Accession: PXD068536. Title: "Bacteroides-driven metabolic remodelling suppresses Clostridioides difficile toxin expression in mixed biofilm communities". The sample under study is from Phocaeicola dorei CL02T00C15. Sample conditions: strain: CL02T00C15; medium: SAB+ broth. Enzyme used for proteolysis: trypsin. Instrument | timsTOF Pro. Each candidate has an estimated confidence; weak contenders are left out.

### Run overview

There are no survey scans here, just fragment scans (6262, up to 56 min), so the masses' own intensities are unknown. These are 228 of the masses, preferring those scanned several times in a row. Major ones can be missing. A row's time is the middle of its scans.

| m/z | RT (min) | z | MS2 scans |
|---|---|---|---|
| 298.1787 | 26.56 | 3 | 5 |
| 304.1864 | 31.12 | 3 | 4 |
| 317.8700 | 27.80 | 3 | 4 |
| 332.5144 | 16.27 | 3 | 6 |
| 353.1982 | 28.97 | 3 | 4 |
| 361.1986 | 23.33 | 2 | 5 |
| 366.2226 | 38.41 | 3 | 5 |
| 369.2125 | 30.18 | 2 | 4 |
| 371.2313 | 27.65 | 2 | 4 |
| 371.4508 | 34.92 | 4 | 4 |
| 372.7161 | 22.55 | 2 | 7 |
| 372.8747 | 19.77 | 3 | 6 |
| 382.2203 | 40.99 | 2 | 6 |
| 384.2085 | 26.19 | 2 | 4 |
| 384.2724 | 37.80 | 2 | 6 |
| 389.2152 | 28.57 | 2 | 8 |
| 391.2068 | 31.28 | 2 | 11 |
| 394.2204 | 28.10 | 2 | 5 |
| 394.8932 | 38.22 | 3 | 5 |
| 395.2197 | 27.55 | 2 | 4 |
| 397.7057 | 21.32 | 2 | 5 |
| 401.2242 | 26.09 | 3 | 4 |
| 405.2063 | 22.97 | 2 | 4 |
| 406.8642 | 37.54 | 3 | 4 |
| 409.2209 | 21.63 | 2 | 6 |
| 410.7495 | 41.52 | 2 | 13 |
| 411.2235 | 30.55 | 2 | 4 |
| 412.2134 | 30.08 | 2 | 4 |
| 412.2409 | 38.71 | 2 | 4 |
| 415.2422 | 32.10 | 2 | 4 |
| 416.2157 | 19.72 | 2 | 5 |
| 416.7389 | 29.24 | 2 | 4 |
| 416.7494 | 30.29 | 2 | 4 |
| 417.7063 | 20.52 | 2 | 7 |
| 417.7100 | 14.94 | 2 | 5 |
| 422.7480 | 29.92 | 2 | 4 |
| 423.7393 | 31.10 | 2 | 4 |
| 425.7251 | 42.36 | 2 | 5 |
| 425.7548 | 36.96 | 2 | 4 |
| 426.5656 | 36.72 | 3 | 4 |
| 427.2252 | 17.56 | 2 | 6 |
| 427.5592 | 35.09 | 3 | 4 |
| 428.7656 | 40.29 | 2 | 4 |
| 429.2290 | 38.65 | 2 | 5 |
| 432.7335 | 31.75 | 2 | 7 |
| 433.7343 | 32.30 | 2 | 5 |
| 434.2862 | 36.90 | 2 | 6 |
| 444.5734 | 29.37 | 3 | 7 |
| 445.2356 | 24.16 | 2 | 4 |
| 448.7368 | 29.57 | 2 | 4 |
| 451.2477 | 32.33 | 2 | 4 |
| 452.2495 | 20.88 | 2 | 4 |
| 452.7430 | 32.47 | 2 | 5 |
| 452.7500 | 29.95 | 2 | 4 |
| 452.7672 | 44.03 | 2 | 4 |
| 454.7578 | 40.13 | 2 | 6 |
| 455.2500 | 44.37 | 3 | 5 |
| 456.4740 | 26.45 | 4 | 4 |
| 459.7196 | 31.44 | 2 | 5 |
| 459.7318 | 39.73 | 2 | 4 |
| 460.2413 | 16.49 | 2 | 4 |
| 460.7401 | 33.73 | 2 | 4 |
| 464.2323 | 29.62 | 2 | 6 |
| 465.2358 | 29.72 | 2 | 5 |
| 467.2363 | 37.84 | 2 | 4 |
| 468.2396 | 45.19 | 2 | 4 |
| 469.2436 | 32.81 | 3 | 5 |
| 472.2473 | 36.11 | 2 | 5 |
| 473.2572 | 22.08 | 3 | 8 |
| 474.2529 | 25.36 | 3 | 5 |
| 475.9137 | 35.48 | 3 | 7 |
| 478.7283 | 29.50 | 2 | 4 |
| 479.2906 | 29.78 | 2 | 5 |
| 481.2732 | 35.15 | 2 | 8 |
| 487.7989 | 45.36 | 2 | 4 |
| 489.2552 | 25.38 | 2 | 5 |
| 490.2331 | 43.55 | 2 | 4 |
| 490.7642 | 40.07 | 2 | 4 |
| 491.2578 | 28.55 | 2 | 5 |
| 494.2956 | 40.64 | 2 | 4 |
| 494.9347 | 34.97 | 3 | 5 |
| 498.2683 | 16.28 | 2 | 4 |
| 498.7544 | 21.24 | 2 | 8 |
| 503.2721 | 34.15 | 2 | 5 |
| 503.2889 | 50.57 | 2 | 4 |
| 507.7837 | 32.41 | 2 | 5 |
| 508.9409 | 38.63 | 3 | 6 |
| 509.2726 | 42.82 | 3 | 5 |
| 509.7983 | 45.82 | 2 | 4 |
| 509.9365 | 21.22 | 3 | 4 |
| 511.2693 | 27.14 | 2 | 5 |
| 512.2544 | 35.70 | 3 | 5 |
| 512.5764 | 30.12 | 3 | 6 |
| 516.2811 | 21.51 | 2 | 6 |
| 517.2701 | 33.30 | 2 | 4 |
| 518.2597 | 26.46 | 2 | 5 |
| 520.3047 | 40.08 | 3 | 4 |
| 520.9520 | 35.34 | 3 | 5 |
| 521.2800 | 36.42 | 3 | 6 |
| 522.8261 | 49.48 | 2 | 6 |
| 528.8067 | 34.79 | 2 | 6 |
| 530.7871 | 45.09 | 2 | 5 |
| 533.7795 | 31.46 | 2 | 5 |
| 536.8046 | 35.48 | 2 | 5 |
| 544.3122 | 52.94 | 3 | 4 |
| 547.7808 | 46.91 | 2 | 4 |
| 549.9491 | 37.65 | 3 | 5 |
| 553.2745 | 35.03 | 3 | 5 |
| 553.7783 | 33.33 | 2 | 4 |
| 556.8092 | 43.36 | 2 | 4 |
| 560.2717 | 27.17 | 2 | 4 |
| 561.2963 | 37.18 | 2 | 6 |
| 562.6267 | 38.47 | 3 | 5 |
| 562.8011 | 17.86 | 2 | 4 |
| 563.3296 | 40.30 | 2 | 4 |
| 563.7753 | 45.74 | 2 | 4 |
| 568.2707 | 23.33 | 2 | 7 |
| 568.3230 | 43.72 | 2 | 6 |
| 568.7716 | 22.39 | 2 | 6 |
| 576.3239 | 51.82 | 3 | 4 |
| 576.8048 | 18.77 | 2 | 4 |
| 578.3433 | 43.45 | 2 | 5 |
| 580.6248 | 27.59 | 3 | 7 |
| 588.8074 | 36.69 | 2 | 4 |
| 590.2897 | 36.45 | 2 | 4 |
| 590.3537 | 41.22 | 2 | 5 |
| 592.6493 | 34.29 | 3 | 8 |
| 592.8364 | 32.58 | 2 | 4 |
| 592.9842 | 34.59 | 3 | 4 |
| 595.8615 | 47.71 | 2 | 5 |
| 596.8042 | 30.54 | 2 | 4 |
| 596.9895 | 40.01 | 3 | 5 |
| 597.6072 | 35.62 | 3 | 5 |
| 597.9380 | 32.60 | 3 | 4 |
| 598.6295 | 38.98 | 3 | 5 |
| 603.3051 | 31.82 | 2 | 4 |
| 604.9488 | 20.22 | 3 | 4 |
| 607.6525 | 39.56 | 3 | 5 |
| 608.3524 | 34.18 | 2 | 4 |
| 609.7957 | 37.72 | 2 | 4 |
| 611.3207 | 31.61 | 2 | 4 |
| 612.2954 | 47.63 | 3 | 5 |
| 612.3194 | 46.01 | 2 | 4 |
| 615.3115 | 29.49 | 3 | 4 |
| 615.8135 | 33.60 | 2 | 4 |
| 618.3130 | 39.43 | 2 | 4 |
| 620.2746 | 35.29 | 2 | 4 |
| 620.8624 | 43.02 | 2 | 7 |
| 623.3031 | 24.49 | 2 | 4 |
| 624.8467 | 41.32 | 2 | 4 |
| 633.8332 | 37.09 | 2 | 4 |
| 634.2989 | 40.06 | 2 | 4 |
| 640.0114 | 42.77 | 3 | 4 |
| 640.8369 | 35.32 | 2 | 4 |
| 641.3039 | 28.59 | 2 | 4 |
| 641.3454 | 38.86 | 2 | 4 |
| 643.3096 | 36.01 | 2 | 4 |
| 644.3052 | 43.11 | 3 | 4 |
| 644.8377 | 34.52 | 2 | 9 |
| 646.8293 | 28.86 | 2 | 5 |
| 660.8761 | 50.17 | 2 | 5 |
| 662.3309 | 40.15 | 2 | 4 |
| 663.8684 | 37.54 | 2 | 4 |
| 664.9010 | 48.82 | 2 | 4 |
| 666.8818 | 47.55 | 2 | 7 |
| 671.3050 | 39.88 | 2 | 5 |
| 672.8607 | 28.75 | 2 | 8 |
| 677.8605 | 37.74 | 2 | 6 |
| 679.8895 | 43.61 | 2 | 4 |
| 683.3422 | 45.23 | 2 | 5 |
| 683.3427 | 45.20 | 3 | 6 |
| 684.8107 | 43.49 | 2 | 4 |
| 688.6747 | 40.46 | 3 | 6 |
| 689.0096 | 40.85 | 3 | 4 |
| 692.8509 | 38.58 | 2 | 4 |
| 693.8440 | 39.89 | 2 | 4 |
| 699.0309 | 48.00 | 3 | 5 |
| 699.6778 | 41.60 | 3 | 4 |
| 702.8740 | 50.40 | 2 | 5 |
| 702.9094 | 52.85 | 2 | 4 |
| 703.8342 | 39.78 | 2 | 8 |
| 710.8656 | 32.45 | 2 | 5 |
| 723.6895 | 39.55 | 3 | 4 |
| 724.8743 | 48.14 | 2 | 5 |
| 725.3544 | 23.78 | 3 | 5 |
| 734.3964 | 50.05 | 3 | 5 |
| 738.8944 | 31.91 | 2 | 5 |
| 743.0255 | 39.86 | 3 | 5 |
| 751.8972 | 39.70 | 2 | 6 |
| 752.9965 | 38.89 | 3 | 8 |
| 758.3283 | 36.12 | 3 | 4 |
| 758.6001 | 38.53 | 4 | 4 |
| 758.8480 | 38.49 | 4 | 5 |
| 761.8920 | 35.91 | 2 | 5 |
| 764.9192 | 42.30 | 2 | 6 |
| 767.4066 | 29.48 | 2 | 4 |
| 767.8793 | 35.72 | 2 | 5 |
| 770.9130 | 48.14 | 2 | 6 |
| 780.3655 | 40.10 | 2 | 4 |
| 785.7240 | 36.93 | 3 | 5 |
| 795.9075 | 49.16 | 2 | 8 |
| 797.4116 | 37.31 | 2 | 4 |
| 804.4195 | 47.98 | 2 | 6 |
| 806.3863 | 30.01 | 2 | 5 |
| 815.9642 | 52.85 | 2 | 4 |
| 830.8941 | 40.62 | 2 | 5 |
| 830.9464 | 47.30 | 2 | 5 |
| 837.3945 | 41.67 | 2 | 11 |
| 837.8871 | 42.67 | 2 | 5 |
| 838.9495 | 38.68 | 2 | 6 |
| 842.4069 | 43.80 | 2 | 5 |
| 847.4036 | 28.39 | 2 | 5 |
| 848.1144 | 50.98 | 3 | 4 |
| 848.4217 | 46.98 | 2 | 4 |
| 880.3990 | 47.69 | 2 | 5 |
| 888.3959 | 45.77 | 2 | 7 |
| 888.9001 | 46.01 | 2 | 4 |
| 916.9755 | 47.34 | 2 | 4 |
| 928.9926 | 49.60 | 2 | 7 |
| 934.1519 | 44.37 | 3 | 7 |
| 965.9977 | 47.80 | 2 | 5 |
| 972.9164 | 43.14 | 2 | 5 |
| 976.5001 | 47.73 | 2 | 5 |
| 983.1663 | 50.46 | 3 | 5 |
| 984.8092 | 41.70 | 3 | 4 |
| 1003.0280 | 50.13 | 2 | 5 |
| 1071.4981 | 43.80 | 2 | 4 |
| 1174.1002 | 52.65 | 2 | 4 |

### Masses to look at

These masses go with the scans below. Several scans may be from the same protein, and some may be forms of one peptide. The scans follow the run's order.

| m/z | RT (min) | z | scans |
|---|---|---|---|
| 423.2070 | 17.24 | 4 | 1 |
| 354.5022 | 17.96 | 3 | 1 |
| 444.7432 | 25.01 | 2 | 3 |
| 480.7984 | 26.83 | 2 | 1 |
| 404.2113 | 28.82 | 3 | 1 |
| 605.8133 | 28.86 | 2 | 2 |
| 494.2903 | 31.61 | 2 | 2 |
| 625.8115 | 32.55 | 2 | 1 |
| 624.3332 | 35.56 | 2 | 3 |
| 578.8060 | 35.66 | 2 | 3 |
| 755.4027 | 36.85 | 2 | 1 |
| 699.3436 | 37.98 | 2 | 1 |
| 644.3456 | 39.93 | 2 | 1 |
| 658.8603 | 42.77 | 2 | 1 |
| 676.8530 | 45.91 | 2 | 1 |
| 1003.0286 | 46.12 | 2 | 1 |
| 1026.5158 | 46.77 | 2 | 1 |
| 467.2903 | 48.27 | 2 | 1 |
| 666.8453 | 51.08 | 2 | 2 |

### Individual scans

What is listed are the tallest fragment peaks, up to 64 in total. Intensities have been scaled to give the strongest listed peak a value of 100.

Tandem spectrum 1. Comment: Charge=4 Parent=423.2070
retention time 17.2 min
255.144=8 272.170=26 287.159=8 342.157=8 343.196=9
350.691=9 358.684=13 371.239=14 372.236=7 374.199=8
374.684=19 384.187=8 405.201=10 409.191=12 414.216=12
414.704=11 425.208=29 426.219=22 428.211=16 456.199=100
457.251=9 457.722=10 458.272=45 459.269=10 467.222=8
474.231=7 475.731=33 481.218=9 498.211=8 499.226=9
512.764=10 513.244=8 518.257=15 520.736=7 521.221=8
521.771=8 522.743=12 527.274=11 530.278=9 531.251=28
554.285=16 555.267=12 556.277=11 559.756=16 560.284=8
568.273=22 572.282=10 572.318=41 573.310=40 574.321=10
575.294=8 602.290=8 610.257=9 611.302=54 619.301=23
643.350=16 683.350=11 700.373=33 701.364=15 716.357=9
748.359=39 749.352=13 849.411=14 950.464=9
Best candidate: HGFGGVGQTTHGQHNR
ID confidence: 99%
Alternatives: nothing close
Protein: Large ribosomal subunit protein uL3 (rplC, A0A076J191)
Annotated peaks:
342.157	b3
374.684	y6++
409.191	y3-NH3
425.208	y7++
426.219	y3
456.199	b5
467.222	y8-NH3++
475.731	y8++
518.257	y15+++
527.274	a6
531.251	b11-H2O++
554.285	y4
555.267	b6
559.756	b12-H2O++
568.273	y10++
611.302	y5
748.359	y6
749.352	b15-H2O++
849.411	y7
950.464	y8

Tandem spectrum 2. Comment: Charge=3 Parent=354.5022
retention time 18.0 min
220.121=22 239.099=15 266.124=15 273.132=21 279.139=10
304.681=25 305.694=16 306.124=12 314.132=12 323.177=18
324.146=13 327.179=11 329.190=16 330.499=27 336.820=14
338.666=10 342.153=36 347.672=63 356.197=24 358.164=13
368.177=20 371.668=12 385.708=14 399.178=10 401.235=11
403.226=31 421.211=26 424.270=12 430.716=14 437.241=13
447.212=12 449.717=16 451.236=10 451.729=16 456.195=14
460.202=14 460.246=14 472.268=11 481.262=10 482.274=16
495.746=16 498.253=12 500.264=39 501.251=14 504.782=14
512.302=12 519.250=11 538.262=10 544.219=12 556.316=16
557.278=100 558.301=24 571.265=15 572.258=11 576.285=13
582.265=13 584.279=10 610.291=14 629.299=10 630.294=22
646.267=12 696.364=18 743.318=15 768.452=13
Best candidate: YGFHGTSHR
ID confidence: 99%
Alternatives: nothing close
Protein: Acetate kinase (ackA, A0A076IYA6)
Annotated peaks:
279.139	y5++
338.666	y6-H2O++
342.153	internal GFH
347.672	y6++
399.178	internal GFHG
421.211	y7++
449.717	y8++
500.264	y4
557.278	y5

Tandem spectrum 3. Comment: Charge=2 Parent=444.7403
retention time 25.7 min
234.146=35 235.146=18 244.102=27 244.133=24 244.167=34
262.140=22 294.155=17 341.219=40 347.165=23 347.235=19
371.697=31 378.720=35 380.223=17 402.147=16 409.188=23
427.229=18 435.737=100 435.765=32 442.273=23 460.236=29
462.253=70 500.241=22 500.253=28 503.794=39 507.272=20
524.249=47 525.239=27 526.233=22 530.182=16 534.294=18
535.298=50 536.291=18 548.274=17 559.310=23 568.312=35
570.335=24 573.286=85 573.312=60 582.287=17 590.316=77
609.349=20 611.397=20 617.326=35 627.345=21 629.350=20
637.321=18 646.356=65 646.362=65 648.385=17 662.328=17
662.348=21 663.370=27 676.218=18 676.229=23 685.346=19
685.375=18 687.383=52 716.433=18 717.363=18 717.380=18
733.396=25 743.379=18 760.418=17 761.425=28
Best candidate: QGIQDLSK
ID confidence: 99%
Alternatives: nothing close
Protein: Tetratricopeptide repeat protein (FSA04_20850, A0A5C6KT41)
Annotated peaks:
234.146	y2
347.235	y3
427.229	b4
435.737	parent-H2O++
462.253	y4
524.249	b5-H2O
525.239	b5-NH3
573.286	y5-NH3
590.316	y5
637.321	b6-H2O
685.375	y6-H2O
743.379	y7-NH3
760.418	y7

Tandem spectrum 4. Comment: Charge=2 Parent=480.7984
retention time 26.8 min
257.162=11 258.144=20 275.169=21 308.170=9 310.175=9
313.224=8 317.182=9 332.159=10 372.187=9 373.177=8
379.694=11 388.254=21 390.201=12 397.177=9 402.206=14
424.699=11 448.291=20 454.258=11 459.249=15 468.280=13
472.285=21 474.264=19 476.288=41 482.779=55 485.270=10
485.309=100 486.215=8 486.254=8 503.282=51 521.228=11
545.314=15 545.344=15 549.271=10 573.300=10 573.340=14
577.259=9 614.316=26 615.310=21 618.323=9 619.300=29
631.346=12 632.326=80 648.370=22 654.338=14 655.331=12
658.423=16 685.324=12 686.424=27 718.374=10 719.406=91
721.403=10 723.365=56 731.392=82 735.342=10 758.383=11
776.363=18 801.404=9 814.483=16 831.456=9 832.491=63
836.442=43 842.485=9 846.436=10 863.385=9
Best candidate: KLAYPIQK
ID confidence: 99%
Alternatives: nothing close
Protein: Small ribosomal subunit protein bS6 (rpsF, A0A076IVA0)
Annotated peaks:
257.162	y2-H2O
258.144	y2-NH3
275.169	y2
313.224	b3
332.159	internal AYP
388.254	y3
448.291	a4
468.280	y4-NH3
472.285	parent-NH3++
476.288	b4
485.309	y4
545.344	a5
573.340	b5
631.346	y5-NH3
648.370	y5
686.424	b6
719.406	y6
814.483	b7
832.491	y7

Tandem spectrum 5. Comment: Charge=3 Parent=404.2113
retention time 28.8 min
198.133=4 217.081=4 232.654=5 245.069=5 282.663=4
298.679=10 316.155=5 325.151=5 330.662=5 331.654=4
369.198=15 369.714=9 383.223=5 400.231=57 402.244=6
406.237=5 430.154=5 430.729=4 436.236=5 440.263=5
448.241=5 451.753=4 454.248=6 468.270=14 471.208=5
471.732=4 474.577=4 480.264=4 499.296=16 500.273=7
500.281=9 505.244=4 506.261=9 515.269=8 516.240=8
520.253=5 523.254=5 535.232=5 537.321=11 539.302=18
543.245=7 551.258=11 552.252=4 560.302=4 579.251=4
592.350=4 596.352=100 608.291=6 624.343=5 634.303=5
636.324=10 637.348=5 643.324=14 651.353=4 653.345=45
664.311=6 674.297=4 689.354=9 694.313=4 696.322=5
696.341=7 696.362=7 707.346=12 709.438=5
Best candidate: SLDEINAVGHR
ID confidence: 99%
Alternatives: nothing close
Protein: Acetate kinase (ackA, A0A076IYA6)
Annotated peaks:
316.155	b3
369.198	y3
448.241	y8++
468.270	y4
539.302	y5
636.324	y6-NH3
653.345	y6

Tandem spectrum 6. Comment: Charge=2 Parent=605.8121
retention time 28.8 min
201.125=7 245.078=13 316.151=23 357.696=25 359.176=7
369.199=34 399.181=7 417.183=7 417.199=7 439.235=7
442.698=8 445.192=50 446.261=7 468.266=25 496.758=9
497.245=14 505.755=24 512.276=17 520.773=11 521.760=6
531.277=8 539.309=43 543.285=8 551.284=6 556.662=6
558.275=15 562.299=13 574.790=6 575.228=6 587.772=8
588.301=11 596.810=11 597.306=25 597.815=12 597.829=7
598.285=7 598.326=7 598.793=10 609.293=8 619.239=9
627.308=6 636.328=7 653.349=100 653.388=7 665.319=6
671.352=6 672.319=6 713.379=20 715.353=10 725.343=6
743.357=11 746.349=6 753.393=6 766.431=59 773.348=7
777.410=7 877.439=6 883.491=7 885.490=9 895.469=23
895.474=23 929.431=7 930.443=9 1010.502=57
Same neutral mass as scan 5, at another charge and at about the same time. Shared peaks include that scan's b3, y3, y4, y5 and y6.
Best candidate: SLDEINAVGHR
ID confidence: 99%
Alternatives: nothing close
Protein: Acetate kinase (ackA, A0A076IYA6)
Annotated peaks:
201.125	b2
245.078	internal DE
316.151	b3
369.199	y3
417.199	a4
439.235	y8-H2O++
445.192	b4
468.266	y4
497.245	y9-NH3++
505.755	y9++
539.309	y5
558.275	b5
562.299	y10++
596.810	parent-H2O++
597.306	parent-NH3++
636.328	y6-NH3
653.349	y6
672.319	b6
725.343	b7-H2O
743.357	b7
766.431	y7
895.474	y8
1010.502	y9

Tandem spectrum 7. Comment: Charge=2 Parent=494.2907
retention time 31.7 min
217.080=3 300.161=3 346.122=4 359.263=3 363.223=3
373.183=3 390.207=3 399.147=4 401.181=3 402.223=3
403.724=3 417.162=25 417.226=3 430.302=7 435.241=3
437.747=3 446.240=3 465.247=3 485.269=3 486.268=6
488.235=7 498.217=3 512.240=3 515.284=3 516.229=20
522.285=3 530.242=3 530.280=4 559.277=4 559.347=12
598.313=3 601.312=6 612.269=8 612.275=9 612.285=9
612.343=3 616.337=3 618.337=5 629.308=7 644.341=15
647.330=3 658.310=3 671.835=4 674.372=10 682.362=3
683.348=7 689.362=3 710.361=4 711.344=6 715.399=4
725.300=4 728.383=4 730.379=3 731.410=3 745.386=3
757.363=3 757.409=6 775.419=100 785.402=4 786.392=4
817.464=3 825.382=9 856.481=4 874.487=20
Best candidate: IVTDEAVLK
ID confidence: 99%
Alternatives: nothing close
Protein: Nitroreductase (CE91St7_23110, A0AA37KGM9)
Annotated peaks:
217.080	internal TD
346.122	internal TDE
359.263	y3
417.162	internal TDEA
430.302	y4
437.747	y8++
559.347	y5
629.308	b6
674.372	y6
728.383	b7
757.409	y7-H2O
775.419	y7
856.481	y8-H2O
874.487	y8

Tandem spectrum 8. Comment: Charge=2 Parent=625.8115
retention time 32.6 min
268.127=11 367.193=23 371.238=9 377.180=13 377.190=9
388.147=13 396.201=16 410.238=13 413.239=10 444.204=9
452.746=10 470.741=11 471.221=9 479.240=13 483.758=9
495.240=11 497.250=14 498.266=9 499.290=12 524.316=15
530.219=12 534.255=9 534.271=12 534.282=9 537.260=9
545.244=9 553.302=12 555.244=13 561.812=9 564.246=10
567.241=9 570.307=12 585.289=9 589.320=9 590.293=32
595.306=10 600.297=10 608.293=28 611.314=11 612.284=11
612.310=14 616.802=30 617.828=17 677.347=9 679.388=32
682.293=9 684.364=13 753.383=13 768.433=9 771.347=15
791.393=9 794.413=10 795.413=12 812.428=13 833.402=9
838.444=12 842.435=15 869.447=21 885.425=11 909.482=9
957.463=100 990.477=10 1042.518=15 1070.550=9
Best candidate: AHNEFTAIYGK
ID confidence: 65%
Alternatives: nothing close
Protein: RagB/SusD family nutrient uptake outer membrane protein (E1I98_22405, A0A4R4G987), if the peptide is right
Annotated peaks:
367.193	y3
534.282	y5-NH3
590.293	y10++
616.802	parent-H2O++
682.293	b6-H2O
771.347	b7
1042.518	y9

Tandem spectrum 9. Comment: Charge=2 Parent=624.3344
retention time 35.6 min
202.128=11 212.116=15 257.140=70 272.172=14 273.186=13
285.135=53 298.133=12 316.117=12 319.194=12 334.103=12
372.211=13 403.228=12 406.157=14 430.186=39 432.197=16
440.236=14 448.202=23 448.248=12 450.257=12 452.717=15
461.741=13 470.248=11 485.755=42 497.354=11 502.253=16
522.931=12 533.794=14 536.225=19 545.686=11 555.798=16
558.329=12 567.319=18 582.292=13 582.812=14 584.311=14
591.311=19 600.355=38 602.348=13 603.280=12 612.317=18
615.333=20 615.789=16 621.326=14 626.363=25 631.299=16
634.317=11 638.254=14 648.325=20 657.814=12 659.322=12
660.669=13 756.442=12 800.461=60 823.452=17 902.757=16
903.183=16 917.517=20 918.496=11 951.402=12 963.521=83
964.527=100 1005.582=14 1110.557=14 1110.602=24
Best candidate: HFYSLTQVPR
ID confidence: 95%
Alternatives: nothing close
Protein: Cytosol non-specific dipeptidase (QNN11_06165, A0AA95HWH5)
Annotated peaks:
257.140	a2
272.172	y2
285.135	b2
430.186	b3-H2O
448.202	b3
555.798	y9++
600.355	y5
615.333	parent-H2O++
648.325	b5
800.461	y7
963.521	y8
964.527	y8 isotope
1110.602	y9

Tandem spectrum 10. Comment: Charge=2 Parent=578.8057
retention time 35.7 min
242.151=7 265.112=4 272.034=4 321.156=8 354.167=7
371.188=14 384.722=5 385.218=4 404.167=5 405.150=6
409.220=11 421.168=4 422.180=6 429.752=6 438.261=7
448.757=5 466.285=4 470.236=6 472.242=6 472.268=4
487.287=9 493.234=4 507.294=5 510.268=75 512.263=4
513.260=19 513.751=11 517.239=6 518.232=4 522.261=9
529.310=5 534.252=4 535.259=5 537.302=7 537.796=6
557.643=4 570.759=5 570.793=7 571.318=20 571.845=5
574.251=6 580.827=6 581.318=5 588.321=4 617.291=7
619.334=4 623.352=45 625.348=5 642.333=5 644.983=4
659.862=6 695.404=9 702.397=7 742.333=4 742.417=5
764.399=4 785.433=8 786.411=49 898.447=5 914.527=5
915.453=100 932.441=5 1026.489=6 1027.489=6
Best candidate: LQEYITAYR
ID confidence: 99%
Alternatives: nothing close
Protein: Chain-length determining protein (E1I98_00440, A0A4R4GED0)
Annotated peaks:
242.151	b2
321.156	y2-NH3
354.167	b3-NH3
371.188	b3
409.220	y3
421.168	internal QEY
493.234	y4-NH3
510.268	y4
513.260	y8-H2O++
513.751	y8-NH3++
517.239	b4-NH3
522.261	y8++
534.252	b4
623.352	y5
786.411	y6
898.447	y7-NH3
915.453	y7
1026.489	y8-NH3
1027.489	y8-NH3 isotope

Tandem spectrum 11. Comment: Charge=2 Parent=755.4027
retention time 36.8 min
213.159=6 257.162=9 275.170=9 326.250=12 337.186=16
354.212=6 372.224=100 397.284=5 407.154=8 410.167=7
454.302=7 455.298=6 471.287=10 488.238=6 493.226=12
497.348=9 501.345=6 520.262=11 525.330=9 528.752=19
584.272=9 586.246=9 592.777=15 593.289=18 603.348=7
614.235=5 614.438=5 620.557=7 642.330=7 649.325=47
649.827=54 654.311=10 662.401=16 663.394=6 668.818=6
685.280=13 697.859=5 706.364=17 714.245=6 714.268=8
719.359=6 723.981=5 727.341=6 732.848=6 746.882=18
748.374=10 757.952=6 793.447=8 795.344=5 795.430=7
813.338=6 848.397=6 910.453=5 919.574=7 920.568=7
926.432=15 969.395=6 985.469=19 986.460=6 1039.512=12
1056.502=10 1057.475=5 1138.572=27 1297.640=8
Best candidate: VILQAHMDMVPQK
ID confidence: 99%
Alternatives: nothing close
Protein: Cytosol non-specific dipeptidase (QNN11_06165, A0AA95HWH5)
Annotated peaks:
213.159	b2
257.162	y2-H2O
275.170	y2
326.250	b3
354.212	y3-H2O
372.224	y3
454.302	b4
471.287	y4
493.226	y8++
497.348	a5
520.262	b9++
525.330	b5
528.752	y9++
584.272	y10-NH3++
592.777	y10++
649.325	y11++
649.827	y11++ isotope
662.401	b6
746.882	parent-NH3++
793.447	b7
848.397	y7
985.469	y8
1039.512	b9
1056.502	y9
1138.572	b10
1297.640	y11

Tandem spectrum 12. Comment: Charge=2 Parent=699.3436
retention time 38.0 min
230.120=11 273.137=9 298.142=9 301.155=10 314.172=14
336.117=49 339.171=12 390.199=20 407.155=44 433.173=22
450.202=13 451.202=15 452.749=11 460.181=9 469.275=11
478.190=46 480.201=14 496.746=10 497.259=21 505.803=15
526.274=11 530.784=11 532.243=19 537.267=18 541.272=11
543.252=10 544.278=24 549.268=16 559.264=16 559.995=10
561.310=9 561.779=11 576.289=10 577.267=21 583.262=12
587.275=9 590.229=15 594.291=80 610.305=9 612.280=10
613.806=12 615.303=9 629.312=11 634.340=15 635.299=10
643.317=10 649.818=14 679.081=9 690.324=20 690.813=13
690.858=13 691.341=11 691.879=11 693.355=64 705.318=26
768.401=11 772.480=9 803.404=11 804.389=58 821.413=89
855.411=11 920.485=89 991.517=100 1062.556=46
Best candidate: DGYAAVQVGFQDK
ID confidence: 99%
Alternatives: nothing close
Protein: Large ribosomal subunit protein uL3 (rplC, A0A076J191)
Annotated peaks:
336.117	b3
390.199	y3
407.155	b4
460.181	b5-H2O
478.190	b5
537.267	y4
549.268	a6
577.267	b6
594.291	y5
690.324	parent-H2O++
690.813	parent-NH3++
693.355	y6
705.318	b7
803.404	y7-H2O
804.389	b8
821.413	y7
920.485	y8
991.517	y9
1062.556	y10

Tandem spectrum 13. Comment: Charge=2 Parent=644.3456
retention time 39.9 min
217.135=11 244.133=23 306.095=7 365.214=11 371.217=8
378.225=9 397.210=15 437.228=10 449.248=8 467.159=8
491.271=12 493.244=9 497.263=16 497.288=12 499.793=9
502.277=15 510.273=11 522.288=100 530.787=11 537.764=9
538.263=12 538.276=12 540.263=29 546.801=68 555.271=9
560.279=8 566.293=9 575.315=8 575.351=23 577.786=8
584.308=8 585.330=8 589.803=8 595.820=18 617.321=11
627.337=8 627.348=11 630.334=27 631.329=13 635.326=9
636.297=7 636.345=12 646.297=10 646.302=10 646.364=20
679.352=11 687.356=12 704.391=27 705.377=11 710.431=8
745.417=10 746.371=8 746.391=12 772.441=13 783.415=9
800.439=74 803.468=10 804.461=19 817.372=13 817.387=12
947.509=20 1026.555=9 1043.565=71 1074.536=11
Best candidate: EQNLVETVSLR
ID confidence: 40%
Alternatives: nothing close
Protein: Ribonuclease R (rnr, A0AA37KHG8), if the peptide is right
Annotated peaks:
566.293	b5-H2O
575.351	y5
584.308	b5
687.356	y6-NH3
704.391	y6
803.468	y7

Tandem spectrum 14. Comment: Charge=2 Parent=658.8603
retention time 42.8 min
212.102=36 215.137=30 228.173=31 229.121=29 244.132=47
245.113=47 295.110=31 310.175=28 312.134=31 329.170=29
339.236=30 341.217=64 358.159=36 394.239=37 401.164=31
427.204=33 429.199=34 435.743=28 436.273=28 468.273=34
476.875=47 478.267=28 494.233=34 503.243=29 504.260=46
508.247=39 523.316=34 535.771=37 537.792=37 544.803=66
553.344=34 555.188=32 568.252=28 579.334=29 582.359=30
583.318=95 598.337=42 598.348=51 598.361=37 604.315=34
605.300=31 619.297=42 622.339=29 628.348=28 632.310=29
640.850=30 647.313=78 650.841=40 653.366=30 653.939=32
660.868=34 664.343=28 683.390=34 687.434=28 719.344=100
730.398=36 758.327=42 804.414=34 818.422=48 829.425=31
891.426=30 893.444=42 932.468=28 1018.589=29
Best candidate: unassigned

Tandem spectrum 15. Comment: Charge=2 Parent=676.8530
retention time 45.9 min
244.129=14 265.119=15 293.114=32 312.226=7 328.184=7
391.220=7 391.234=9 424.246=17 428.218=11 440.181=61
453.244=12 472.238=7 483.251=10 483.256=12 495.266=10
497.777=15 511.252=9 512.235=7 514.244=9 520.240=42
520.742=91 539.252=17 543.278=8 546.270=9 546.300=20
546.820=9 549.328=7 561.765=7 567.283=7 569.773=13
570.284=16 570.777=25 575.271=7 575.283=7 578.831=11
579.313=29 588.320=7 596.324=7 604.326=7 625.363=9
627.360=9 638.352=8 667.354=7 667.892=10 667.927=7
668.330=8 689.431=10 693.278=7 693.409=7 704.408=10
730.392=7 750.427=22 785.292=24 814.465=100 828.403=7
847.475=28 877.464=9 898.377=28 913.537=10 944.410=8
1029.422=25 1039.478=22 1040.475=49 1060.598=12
Best candidate: YEFVPIQSIEK
ID confidence: 90%
Alternatives: nothing close
Protein: Peptidase T (pepT, A0AA37NJC4)
Annotated peaks:
265.119	a2
293.114	b2
440.181	b3
511.252	a4
539.252	b4
604.326	y5
814.465	y7
913.537	y8
1060.598	y9

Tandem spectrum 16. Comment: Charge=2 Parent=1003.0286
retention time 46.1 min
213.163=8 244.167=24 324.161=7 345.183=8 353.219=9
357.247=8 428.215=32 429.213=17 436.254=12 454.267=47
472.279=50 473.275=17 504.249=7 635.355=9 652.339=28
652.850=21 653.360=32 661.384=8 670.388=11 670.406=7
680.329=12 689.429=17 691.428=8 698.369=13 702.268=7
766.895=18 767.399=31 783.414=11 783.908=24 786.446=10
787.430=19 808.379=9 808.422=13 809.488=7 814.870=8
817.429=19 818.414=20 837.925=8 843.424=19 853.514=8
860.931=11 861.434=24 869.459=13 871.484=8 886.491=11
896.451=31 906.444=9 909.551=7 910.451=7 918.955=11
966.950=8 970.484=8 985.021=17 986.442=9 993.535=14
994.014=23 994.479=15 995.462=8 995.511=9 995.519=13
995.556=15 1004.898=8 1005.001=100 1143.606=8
Best candidate: unidentified
Some peaks fit a peptide that may have been co-isolated: IVASTPEYGTVTAEDIIPK (2+), giving y2 244.167, y3 357.247, b5 472.279, b7 698.369, b8 861.434, y8 886.491

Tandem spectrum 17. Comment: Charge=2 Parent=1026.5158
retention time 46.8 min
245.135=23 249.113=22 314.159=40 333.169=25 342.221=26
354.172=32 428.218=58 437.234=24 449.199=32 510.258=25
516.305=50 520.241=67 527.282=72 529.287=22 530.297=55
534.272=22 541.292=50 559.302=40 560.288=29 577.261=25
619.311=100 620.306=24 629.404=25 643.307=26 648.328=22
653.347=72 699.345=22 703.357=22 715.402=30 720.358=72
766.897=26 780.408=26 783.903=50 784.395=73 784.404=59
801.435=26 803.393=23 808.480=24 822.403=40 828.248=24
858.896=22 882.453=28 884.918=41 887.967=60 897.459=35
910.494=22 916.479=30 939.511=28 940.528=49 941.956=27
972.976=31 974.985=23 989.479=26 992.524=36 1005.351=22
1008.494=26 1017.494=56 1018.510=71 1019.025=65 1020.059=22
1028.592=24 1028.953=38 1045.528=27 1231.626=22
Best candidate: AVADYVTTSVDEDGIANALK
ID confidence: 90%
Alternatives: nothing close
Protein: Cof-type HAD-IIB family hydrolase (DWW04_07035, A0A412ZGX2)
Annotated peaks:
516.305	y5
520.241	b5
619.311	b6
629.404	y6
720.358	b7
766.897	y15++
784.404	y8-NH3
801.435	y8
803.393	b8-H2O
989.479	b10-H2O
1017.494	parent-H2O++
1045.528	y10
1231.626	y12

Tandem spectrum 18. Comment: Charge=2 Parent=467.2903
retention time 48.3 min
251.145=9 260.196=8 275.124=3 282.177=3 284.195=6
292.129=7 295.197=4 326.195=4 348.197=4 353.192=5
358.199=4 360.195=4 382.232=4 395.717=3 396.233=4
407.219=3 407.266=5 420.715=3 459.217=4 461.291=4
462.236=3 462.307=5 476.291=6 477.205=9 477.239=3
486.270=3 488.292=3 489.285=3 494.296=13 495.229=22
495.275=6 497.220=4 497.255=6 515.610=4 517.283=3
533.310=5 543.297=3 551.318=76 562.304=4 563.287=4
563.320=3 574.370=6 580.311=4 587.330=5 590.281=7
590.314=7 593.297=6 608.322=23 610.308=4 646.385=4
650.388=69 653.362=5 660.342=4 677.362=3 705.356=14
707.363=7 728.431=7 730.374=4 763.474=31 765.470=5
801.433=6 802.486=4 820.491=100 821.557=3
Best candidate: IGLVGSFLK
ID confidence: 99%
Alternatives: nothing close
Protein: Acetate kinase (ackA, A0A076IYA6)
Annotated peaks:
260.196	y2
284.195	b3
292.129	internal GSF
382.232	y7++
407.266	y3
476.291	y4-H2O
494.296	y4
533.310	y5-H2O
551.318	y5
650.388	y6
763.474	y7
802.486	y8-H2O
820.491	y8

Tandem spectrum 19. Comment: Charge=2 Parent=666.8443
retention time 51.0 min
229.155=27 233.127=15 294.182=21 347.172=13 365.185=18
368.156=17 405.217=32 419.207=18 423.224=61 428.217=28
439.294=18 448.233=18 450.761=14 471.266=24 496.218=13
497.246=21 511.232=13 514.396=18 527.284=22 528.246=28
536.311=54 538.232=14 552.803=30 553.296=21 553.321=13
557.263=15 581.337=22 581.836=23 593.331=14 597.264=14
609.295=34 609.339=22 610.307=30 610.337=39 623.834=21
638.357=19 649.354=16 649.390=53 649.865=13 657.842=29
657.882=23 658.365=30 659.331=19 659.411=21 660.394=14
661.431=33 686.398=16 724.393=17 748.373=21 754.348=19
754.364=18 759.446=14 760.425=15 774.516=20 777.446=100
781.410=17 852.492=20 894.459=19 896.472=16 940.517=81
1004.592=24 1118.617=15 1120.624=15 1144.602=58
Best candidate: STGFYQLIEFK
ID confidence: 99%
Alternatives: nothing close
Protein: Small ribosomal subunit protein bS6 (rpsF, A0A076IVA0)
Annotated peaks:
294.182	y2
405.217	y3-H2O
423.224	y3
496.218	internal GFYQ
536.311	y4
538.232	b5-H2O
649.390	y5
657.842	parent-H2O++
759.446	y6-H2O
760.425	y6-NH3
777.446	y6
940.517	y7
1144.602	y9

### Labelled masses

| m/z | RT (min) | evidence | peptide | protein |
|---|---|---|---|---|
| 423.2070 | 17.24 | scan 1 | HGFGGVGQTTHGQHNR | rplC |
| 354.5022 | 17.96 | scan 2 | YGFHGTSHR | ackA |
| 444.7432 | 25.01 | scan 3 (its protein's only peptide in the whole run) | QGIQDLSK | Tetratricopeptide repeat protein (A0A5C6KT41) (rests on one peptide) |
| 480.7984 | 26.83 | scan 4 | KLAYPIQK | rpsF |
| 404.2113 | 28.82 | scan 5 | SLDEINAVGHR | ackA |
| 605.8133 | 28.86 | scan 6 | SLDEINAVGHR | ackA |
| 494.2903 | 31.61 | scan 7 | IVTDEAVLK | Nitroreductase (A0AA37KGM9) |
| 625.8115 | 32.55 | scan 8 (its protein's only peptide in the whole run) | AHNEFTAIYGK (uncertain) | RagB/SusD family nutrient uptake outer membrane protein (A0A4R4G987), if the peptide is right (rests on one peptide) |
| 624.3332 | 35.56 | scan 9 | HFYSLTQVPR | Cytosol non-specific dipeptidase (A0AA95HWH5) |
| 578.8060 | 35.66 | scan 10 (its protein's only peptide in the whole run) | LQEYITAYR | Chain-length determining protein (A0A4R4GED0) (rests on one peptide) |
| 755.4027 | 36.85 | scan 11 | VILQAHMDMVPQK | Cytosol non-specific dipeptidase (A0AA95HWH5) |
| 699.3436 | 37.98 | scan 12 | DGYAAVQVGFQDK | rplC |
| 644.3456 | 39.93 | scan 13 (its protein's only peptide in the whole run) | EQNLVETVSLR (only a guess) | rnr, if the peptide is right (rests on one peptide) |
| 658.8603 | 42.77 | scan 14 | unassigned | - |
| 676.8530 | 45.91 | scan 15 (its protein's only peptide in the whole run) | YEFVPIQSIEK | pepT (rests on one peptide) |
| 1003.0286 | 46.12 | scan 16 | unassigned | - |
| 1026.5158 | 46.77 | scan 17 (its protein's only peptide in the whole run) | AVADYVTTSVDEDGIANALK | Cof-type HAD-IIB family hydrolase (A0A412ZGX2) (rests on one peptide) |
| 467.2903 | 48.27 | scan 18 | IGLVGSFLK | ackA |
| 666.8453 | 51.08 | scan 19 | STGFYQLIEFK | rpsF |

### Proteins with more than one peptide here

- Scans 1 and 12: 2 peptides of Large ribosomal subunit protein uL3 (rplC, A0A076J191). These scans cover residues 43-55 and 124-139 of its 205 residues.
- Scans 2, 5, 6 and 18: 3 peptides of Acetate kinase (ackA, A0A076IYA6). These scans cover residues 34-42, 81-91 and 177-185 of its 398 residues.
- Scans 4 and 19: 2 peptides of Small ribosomal subunit protein bS6 (rpsF, A0A076IVA0). These scans cover residues 47-54 and 56-66 of its 114 residues.
- Scans 9 and 11: 2 peptides of Cytosol non-specific dipeptidase (QNN11_06165, A0AA95HWH5). These scans cover residues 15-24 and 71-83 of its 486 residues.